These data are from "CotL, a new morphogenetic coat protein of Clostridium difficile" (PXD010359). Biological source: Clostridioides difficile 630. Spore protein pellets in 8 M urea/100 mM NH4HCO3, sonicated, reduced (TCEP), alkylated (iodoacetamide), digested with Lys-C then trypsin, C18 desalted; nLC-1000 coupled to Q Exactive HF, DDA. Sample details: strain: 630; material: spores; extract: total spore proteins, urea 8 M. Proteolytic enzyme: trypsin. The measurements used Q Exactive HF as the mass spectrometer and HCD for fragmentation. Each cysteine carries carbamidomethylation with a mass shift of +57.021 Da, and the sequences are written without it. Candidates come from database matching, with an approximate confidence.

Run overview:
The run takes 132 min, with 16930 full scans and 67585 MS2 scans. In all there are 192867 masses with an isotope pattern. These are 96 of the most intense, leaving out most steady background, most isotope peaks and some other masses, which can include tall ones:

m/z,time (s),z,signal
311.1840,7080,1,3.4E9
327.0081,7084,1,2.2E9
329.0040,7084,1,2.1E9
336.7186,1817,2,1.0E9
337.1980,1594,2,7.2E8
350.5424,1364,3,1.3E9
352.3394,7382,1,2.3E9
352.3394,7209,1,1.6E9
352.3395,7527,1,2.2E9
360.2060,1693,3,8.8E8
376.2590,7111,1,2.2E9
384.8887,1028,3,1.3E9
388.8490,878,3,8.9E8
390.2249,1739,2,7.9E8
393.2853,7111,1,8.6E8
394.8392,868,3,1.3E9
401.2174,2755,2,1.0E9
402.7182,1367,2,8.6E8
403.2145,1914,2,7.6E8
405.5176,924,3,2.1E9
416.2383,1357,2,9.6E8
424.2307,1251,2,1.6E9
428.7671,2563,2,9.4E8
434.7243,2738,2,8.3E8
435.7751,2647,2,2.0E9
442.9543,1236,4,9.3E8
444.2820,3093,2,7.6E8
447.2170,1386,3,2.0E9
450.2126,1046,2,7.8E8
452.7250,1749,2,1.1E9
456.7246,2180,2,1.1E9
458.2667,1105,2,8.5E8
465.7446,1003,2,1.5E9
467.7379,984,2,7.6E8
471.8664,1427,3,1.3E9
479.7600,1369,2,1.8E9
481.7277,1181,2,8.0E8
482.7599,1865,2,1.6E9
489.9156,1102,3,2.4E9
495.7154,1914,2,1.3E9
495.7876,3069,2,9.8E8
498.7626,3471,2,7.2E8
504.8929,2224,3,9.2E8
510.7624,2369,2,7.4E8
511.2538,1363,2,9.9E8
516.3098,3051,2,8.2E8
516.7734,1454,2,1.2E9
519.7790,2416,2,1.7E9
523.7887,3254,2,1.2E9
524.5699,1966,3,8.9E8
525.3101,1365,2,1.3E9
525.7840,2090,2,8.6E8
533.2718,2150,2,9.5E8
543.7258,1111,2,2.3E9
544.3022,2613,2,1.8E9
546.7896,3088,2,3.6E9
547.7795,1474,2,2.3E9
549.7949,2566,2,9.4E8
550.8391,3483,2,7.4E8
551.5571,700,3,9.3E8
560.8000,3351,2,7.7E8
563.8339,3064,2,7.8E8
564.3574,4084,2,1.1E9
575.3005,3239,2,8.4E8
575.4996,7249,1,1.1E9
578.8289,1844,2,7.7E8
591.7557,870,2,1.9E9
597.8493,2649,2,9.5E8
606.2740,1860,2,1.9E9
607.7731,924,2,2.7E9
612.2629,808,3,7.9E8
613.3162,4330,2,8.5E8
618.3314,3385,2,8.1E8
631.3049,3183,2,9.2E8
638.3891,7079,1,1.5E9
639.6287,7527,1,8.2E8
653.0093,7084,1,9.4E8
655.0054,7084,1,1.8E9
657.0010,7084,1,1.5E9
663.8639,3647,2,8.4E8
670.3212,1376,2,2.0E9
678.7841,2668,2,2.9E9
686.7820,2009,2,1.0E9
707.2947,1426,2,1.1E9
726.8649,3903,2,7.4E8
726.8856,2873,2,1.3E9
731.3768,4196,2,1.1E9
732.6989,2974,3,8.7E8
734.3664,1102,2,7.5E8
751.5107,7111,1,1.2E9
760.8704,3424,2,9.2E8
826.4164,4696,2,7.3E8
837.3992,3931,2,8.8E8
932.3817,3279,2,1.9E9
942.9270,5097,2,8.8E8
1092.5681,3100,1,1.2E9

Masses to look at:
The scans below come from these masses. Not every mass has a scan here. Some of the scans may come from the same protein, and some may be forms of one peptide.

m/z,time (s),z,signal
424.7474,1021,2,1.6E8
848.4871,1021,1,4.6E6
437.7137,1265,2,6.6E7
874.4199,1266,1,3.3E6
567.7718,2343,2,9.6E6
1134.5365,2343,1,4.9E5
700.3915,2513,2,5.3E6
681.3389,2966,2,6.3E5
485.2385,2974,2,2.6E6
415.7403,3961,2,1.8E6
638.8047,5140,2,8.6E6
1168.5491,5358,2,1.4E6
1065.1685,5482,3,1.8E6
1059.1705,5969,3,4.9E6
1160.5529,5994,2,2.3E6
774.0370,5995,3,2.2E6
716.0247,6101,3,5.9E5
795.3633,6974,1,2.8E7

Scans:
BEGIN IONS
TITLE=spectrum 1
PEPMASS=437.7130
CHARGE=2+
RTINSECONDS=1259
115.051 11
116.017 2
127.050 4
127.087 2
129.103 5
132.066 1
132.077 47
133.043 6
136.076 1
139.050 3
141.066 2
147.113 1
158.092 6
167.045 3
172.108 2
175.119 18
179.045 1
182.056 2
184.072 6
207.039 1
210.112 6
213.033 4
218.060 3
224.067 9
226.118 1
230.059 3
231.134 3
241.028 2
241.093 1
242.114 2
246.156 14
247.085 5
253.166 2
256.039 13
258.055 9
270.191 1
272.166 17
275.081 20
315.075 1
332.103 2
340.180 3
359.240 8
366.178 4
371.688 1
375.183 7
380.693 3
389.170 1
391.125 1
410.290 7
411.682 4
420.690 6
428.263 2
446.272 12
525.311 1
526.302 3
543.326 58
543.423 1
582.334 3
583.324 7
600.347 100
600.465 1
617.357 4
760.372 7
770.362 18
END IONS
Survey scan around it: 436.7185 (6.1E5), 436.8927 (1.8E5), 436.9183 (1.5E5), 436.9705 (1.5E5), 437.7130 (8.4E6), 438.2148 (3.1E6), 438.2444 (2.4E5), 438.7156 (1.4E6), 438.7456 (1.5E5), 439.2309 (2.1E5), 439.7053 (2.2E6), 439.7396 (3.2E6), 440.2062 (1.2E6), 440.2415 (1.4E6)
Proposed peptides:
1) NCGPSLAR: 0.99
Protein: Spore coat protein (CD630_23990, Q181Y3)
Identified fragments: [(133.043, "C(cam) immonium"), (158.092, "y1-NH3"), (175.119, "y1"), (218.060, "int CG"), (242.114, "int GPS"), (246.156, "y2"), (247.085, "a2"), (258.055, "b2-NH3"), (272.166, "y5 2+"), (275.081, "b2"), (315.075, "b3-NH3"), (332.103, "b3"), (359.240, "y3"), (371.688, "y7-H2O 2+"), (380.693, "y7 2+"), (428.263, "y4-H2O"), (446.272, "y4"), (525.311, "y5-H2O"), (526.302, "y5-NH3"), (543.326, "y5"), (582.334, "y6-H2O"), (583.324, "y6-NH3"), (600.347, "y6"), (760.372, "y7")]

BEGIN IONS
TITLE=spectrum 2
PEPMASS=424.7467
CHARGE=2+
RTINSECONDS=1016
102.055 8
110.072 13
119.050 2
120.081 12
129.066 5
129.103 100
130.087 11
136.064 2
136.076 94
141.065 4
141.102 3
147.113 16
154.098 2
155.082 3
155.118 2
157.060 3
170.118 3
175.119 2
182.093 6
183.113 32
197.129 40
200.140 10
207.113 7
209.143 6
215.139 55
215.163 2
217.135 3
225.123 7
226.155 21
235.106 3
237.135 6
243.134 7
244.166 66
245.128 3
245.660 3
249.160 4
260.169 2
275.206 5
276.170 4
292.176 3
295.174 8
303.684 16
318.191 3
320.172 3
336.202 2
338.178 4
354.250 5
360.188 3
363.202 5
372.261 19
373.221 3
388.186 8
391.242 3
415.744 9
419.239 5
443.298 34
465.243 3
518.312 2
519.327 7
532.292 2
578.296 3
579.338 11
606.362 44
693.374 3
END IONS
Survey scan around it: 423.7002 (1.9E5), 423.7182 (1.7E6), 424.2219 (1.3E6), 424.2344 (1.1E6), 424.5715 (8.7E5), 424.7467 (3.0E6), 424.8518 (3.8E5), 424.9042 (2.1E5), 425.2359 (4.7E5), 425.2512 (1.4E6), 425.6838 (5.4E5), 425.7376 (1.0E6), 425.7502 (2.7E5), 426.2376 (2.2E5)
Proposed peptides:
1) ELYAKPK: 0.90
Protein: Spore coat protein (CD630_23990, Q181Y3)
Identified fragments: [(102.055, "a1"), (129.103, "y1-H2O"), (130.087, "y1-NH3"), (136.076, "Y immonium"), (147.113, "y1"), (200.140, "int AK"), (215.139, "a2"), (225.123, "b2-H2O"), (226.155, "y2-H2O"), (243.134, "b2"), (244.166, "y2"), (295.174, "y5-NH3 2+"), (303.684, "y5 2+"), (354.250, "y3-H2O"), (363.202, "int YAK"), (372.261, "y3"), (388.186, "b3-H2O"), (415.744, "parent-H2O 2+"), (443.298, "y4"), (606.362, "y5")]

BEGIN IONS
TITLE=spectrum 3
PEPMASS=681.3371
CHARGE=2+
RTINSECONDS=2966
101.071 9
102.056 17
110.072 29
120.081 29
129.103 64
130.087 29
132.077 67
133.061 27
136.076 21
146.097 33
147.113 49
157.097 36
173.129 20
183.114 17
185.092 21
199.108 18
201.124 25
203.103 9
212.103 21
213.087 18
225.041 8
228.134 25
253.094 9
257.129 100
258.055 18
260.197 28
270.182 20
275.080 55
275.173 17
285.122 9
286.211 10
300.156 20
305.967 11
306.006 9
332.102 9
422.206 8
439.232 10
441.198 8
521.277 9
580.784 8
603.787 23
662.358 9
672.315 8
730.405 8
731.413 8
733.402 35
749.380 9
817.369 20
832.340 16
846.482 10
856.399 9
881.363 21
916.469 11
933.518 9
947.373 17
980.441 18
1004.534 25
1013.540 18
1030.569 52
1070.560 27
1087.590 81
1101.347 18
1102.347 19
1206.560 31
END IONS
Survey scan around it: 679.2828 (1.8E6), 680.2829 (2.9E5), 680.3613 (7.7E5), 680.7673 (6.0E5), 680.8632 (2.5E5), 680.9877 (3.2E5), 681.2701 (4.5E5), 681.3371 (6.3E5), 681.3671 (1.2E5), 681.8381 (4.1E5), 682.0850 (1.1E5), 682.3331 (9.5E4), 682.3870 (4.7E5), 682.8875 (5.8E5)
Relative to scan 1, the neutral mass is about 487.25 Da heavier. Recurring here: scan 1's b2 and b3. Shifted by that mass: that scan's y1 to 662.358 (y5 here), y2 to 733.402 (y6 here), y3 to 846.482 (y7 here), y4 to 933.518 (y8 here), y5 to 1030.569 (y9 here).
Proposed peptides:
1) NCGPSLARPYIN: 0.99
Protein: Spore coat protein (CD630_23990, Q181Y3)
Identified fragments: [(133.061, "y1"), (136.076, "Y immonium"), (228.134, "y2-H2O"), (258.055, "b2-NH3"), (275.080, "b2"), (332.102, "b3"), (662.358, "y5"), (733.402, "y6"), (846.482, "y7"), (856.399, "b8"), (933.518, "y8"), (1013.540, "y9-NH3"), (1030.569, "y9"), (1070.560, "y10-NH3"), (1087.590, "y10")]

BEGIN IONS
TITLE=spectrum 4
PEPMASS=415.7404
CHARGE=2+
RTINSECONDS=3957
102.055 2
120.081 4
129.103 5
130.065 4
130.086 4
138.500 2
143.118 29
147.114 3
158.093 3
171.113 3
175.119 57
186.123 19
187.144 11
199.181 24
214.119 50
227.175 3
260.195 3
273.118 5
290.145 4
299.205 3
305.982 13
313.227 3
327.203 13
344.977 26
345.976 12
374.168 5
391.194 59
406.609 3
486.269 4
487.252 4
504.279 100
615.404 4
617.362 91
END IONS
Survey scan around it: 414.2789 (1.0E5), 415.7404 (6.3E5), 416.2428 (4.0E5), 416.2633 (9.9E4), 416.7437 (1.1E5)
Proposed peptides: not identified

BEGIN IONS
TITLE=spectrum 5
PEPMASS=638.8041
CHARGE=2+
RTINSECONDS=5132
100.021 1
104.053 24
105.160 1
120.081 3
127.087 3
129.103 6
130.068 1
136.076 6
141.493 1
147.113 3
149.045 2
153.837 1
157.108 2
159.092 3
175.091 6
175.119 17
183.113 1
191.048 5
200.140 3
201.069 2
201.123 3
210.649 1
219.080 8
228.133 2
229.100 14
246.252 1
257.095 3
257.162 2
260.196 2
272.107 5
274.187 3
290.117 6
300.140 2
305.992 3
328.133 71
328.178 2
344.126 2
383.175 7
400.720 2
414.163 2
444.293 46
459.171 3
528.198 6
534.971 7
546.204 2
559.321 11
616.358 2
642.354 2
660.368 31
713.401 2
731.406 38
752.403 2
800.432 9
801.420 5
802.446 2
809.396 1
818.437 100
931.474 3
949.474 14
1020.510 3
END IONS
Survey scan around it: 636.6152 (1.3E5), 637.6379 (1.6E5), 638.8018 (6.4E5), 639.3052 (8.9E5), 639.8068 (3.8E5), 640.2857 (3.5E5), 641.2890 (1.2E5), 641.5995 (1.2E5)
Proposed peptides: unknown

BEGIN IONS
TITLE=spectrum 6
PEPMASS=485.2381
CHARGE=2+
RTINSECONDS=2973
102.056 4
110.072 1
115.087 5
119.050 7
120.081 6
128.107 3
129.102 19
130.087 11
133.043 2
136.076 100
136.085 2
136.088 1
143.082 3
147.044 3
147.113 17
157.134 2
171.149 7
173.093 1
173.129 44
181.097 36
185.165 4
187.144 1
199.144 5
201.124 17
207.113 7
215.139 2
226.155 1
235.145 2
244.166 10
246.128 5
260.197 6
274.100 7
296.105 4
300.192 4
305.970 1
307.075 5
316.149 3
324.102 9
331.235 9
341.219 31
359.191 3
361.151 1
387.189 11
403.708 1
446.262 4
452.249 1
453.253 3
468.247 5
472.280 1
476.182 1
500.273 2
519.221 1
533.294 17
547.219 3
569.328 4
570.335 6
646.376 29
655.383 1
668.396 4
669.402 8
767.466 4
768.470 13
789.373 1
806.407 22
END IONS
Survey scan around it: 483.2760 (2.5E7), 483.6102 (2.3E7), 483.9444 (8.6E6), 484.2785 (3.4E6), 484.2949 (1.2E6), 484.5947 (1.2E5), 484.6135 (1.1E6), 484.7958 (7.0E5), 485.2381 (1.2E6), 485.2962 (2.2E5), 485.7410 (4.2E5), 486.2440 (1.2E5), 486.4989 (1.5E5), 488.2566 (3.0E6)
Proposed peptides:
1) YCLSDALK: 0.99
Protein: Spore coat protein (CD630_23990, Q181Y3)
Identified fragments: [(129.102, "y1-H2O"), (130.087, "y1-NH3"), (133.043, "C(cam) immonium"), (136.076, "Y immonium"), (147.113, "y1"), (173.129, "int LS-CO"), (201.124, "int LS"), (260.197, "y2"), (296.105, "a2"), (316.149, "int LSD"), (324.102, "b2"), (331.235, "y3"), (361.151, "int CLS"), (387.189, "int LSDA"), (403.708, "y7 2+"), (446.262, "y4"), (476.182, "int CLSD"), (533.294, "y5"), (646.376, "y6"), (806.407, "y7")]

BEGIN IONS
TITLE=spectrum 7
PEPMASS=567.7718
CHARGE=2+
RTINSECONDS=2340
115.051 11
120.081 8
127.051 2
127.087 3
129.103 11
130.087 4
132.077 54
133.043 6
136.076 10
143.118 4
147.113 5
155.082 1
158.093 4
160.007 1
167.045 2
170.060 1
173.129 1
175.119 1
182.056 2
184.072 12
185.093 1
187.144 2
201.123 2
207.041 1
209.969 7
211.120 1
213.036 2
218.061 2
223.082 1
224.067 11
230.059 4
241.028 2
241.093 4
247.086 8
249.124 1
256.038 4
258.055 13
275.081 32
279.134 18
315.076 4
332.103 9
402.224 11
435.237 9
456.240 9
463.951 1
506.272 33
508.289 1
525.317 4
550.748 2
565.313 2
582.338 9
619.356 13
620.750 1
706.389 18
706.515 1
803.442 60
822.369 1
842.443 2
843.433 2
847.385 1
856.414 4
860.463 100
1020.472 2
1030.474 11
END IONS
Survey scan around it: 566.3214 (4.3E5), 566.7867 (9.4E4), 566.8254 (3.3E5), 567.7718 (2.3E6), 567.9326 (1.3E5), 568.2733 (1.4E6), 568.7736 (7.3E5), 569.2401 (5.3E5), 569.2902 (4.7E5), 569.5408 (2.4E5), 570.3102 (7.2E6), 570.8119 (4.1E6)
Against scan 3, the neutral mass is about 227.13 Da lighter. Recurring here: scan 3's b2, b3 and b8. Moved by the same mass: that scan's y5 to 435.237 (y3 here), y6 to 506.272 (y4 here), y7 to 619.356 (y5 here), y8 to 706.389 (y6 here), y9 to 803.442 (y7 here).
Proposed peptides:
1) NCGPSLARPY: 0.99
Protein: Spore coat protein (CD630_23990, Q181Y3)
Identified fragments: [(127.087, "int GP-CO"), (133.043, "C(cam) immonium"), (136.076, "Y immonium"), (155.082, "int GP"), (173.129, "int SL-CO"), (185.093, "int PS"), (201.123, "int SL"), (218.061, "int CG"), (247.086, "a2"), (258.055, "b2-NH3"), (275.081, "b2"), (279.134, "y2"), (315.076, "b3-NH3"), (332.103, "b3"), (402.224, "y7 2+"), (435.237, "y3"), (506.272, "y4"), (525.317, "int PSLAR"), (619.356, "y5"), (706.389, "y6"), (803.442, "y7"), (843.433, "y8-NH3"), (856.414, "b8"), (860.463, "y8")]

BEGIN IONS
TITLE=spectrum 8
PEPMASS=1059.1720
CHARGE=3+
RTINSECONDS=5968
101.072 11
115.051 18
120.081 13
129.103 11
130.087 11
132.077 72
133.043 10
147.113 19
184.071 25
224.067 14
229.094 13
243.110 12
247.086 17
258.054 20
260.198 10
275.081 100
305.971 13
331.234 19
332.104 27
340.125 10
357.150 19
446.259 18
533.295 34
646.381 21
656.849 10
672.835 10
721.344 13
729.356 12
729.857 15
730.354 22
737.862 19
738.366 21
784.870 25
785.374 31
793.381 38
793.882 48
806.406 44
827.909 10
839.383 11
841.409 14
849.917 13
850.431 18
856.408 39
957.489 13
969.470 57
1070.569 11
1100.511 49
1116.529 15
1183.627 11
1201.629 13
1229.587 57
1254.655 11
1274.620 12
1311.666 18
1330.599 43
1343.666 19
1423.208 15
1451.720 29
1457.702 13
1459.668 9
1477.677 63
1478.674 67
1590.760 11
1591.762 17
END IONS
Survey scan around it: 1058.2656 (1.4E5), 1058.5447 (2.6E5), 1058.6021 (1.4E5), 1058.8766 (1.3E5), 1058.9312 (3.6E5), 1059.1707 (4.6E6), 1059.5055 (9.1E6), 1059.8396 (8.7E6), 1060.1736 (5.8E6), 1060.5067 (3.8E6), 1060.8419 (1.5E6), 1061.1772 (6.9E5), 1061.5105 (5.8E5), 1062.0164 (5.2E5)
Relative to scan 3, this peptide measures about 1813.83 Da heavier. Shared peaks include that scan's b2, b3 and b8.
Proposed peptides:
1) NCGPSLARPYINNQIFTEMYCLSDALK: 0.98
Protein: Spore coat protein (CD630_23990, Q181Y3)
Identified fragments: [(101.072, "Q immonium"), (120.081, "F immonium"), (129.103, "y1-H2O"), (130.087, "y1-NH3"), (133.043, "C(cam) immonium"), (147.113, "y1"), (229.094, "int NN"), (243.110, "int NQ"), (247.086, "a2"), (258.054, "b2-NH3"), (260.198, "y2"), (275.081, "b2"), (331.234, "y3"), (332.104, "b3"), (357.150, "int NNQ"), (446.259, "y4"), (533.295, "y5"), (646.381, "y6"), (729.356, "b13 2+"), (729.857, "b13 2+ 13C"), (730.354, "int PYINNQ"), (784.870, "b14-NH3 2+"), (785.374, "b14-NH3 2+ 13C"), (793.381, "b14 2+"), (793.882, "b14 2+ 13C"), (806.406, "y7"), (839.383, "b8-NH3"), (841.409, "b15-NH3 2+"), (849.917, "b15 2+"), (856.408, "b8"), (969.470, "y8"), (1100.511, "y9"), (1116.529, "b10"), (1330.599, "y11"), (1343.666, "b12"), (1457.702, "b13"), (1459.668, "y12-H2O"), (1477.677, "y12"), (1478.674, "y12 13C"), (1590.760, "y13"), (1591.762, "y13 13C")]

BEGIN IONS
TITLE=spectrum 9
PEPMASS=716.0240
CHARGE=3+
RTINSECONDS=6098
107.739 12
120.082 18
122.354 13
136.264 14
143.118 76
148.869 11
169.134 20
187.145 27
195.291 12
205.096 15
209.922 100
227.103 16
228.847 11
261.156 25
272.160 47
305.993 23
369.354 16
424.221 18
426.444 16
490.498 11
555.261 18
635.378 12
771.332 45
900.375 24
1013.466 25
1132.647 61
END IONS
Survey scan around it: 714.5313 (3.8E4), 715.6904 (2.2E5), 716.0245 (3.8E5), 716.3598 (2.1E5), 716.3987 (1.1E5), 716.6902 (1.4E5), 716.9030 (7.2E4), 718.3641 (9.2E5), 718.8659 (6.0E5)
Proposed peptides:
1) FGTIFPELNLLESEMYNK via the M+1 peak: 0.90
Protein: Spore coat protein (CD630_23990, Q181Y3)
Identified fragments: [(120.082, "F immonium"), (205.096, "b2"), (261.156, "y2"), (272.160, "int GTI"), (424.221, "y3"), (555.261, "y4"), (771.332, "y6"), (900.375, "y7"), (1013.466, "y8")]

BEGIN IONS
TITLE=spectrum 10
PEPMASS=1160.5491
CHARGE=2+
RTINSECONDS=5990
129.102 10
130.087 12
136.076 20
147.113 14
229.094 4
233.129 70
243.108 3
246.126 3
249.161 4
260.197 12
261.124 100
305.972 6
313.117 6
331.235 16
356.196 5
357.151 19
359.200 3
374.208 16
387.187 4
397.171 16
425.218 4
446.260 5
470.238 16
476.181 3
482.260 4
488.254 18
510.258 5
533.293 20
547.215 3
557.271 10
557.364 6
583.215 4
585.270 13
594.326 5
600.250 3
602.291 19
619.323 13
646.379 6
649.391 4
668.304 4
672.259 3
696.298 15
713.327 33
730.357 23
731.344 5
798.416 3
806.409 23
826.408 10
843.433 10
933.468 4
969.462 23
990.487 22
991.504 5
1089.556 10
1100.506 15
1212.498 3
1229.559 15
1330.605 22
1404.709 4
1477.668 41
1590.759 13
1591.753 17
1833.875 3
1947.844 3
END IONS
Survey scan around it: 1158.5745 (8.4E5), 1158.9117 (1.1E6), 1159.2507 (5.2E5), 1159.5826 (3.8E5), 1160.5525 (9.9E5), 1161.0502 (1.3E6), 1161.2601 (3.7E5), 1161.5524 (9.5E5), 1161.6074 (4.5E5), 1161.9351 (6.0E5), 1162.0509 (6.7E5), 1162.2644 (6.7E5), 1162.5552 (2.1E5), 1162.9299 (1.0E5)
Relative to scan 8, this peptide measures about 855.41 Da lighter. The peaks in common include that scan's y5, y6, y7, y8, y9, y11, y12 and y13. Moved by the same mass: that scan's b10 to 261.124 (b2 here), b12 to 488.254 (b4 here), b13 to 602.291 (b5 here).
Proposed peptides:
1) PYINNQIFTEMYCLSDALK: 0.99
Protein: Spore coat protein (CD630_23990, Q181Y3)
Identified fragments: [(129.102, "y1-H2O"), (130.087, "y1-NH3"), (136.076, "Y immonium"), (147.113, "y1"), (229.094, "int NN"), (233.129, "a2"), (243.108, "b2-H2O"), (260.197, "y2"), (261.124, "b2"), (331.235, "y3"), (356.196, "b3-H2O"), (357.151, "int NNQ"), (374.208, "b3"), (387.187, "int LSDA"), (446.260, "y4"), (470.238, "b4-H2O"), (476.181, "int CLSD"), (488.254, "b4"), (533.293, "y5"), (585.270, "b5-NH3"), (602.291, "b5"), (646.379, "y6"), (713.327, "b6-NH3"), (730.357, "b6"), (806.409, "y7"), (826.408, "b7-NH3"), (843.433, "b7"), (969.462, "y8"), (1100.506, "y9"), (1229.559, "y10"), (1330.605, "y11"), (1477.668, "y12"), (1590.759, "y13"), (1591.753, "y13 13C")]

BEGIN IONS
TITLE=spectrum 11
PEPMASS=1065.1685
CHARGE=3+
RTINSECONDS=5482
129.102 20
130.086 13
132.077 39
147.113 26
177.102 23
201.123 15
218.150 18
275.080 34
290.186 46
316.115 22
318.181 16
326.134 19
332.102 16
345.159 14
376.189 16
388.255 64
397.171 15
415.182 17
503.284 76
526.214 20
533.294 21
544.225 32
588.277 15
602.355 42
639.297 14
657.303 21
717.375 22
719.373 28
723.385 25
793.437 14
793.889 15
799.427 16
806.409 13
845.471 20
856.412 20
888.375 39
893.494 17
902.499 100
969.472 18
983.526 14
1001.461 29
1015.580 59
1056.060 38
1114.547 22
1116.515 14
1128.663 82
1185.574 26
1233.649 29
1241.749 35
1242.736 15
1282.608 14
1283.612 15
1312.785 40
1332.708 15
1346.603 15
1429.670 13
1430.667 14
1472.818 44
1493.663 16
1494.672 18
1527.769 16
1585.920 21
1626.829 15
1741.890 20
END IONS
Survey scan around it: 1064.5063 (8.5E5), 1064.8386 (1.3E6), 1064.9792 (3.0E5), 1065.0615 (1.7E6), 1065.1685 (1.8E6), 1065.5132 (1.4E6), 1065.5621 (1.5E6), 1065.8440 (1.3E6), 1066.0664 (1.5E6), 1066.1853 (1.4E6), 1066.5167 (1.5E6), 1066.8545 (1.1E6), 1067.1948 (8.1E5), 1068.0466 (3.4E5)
Proposed peptides:
1) NCGPSLARPYINN(deam)QIFTEM(ox)YCLSDALK via the M+1 peak: 0.45
2) NCGPSLARPYIN(deam)NQIFTEM(ox)YCLSDALK via the M+1 peak: 0.30
3) NCGPSLARPYINNQ(deam)IFTEM(ox)YCLSDALK via the M+1 peak: 0.05
4) NCGPSLARPYINNQIFTEM(ox)YCLSDALK via the M+2 peak: 0.05
Deamidation and a 13C precursor both add about 1 Da.
Protein: Spore coat protein (CD630_23990, Q181Y3)
Identified fragments (top candidate): [(129.102, "y1-H2O"), (130.086, "y1-NH3"), (147.113, "y1"), (275.080, "b2"), (332.102, "b3"), (533.294, "y5"), (806.409, "y7"), (856.412, "b8"), (969.472, "y8"), (1116.515, "b10"), (1282.608, "y21 2+"), (1346.603, "y11"), (1429.670, "y12-CH4SO"), (1430.667, "y12-CH4SO 13C"), (1493.663, "y12"), (1494.672, "y12 13C")]

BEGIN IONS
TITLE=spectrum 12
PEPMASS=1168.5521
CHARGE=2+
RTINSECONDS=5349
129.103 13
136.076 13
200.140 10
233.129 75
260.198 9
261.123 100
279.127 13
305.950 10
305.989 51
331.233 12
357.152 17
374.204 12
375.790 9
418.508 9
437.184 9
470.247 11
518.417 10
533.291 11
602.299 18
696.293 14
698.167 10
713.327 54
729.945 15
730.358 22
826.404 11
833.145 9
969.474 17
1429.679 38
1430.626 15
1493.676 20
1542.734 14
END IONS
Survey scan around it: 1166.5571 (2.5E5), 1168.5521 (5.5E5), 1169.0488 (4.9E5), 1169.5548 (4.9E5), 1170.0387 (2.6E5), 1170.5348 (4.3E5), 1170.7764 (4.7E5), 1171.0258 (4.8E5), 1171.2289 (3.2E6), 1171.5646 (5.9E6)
Against scan 10, the neutral mass is about 16.01 Da heavier. The peaks in common include scan 10's b2, b3, b5, b6, y2, y3, y5 and y8. Moved by the same mass: scan 10's y12 to 1493.676.
Proposed peptides:
1) PYINNQIFTEM(ox)YCLSDALK: 0.99
Protein: Spore coat protein (CD630_23990, Q181Y3)
Identified fragments: [(129.103, "y1-H2O"), (136.076, "Y immonium"), (233.129, "a2"), (260.198, "y2"), (261.123, "b2"), (331.233, "y3"), (357.152, "int NNQ"), (374.204, "b3"), (437.184, "int YCL"), (470.247, "b4-H2O"), (533.291, "y5"), (602.299, "b5"), (713.327, "b6-NH3"), (730.358, "b6"), (826.404, "b7-NH3"), (969.474, "y8"), (1429.679, "y12-CH4SO"), (1493.676, "y12")]

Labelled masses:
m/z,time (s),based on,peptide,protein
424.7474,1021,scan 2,ELYAKPK,Spore coat protein (Q181Y3)
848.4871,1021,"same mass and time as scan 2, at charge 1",ELYAKPK,Spore coat protein (Q181Y3)
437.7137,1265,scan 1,NCGPSLAR,Spore coat protein (Q181Y3)
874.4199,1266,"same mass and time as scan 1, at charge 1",NCGPSLAR,Spore coat protein (Q181Y3)
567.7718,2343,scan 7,NCGPSLARPY,Spore coat protein (Q181Y3)
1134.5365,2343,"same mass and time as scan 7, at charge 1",NCGPSLARPY,Spore coat protein (Q181Y3)
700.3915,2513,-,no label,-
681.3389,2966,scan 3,NCGPSLARPYIN,Spore coat protein (Q181Y3)
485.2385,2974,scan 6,YCLSDALK,Spore coat protein (Q181Y3)
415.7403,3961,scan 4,no label,-
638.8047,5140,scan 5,no label,-
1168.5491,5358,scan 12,PYINNQIFTEM(ox)YCLSDALK,Spore coat protein (Q181Y3)
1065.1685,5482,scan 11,NCGPSLARPYINN(deam)QIFTEM(ox)YCLSDALK via the M+1 peak (uncertain),Spore coat protein (Q181Y3)
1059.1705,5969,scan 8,NCGPSLARPYINNQIFTEMYCLSDALK,Spore coat protein (Q181Y3)
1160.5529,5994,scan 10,PYINNQIFTEMYCLSDALK,Spore coat protein (Q181Y3)
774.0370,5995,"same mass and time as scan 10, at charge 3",PYINNQIFTEMYCLSDALK,Spore coat protein (Q181Y3)
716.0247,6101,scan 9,FGTIFPELNLLESEMYNK via the M+1 peak,Spore coat protein (Q181Y3)
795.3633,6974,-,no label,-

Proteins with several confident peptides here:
- Scans 1, 2, 3, 6, 7, 8, 9, 10, 11 and 12: 8 peptides of Spore coat protein (CD630_23990, Q181Y3). These scans cover residues 11-62 of its 69 residues.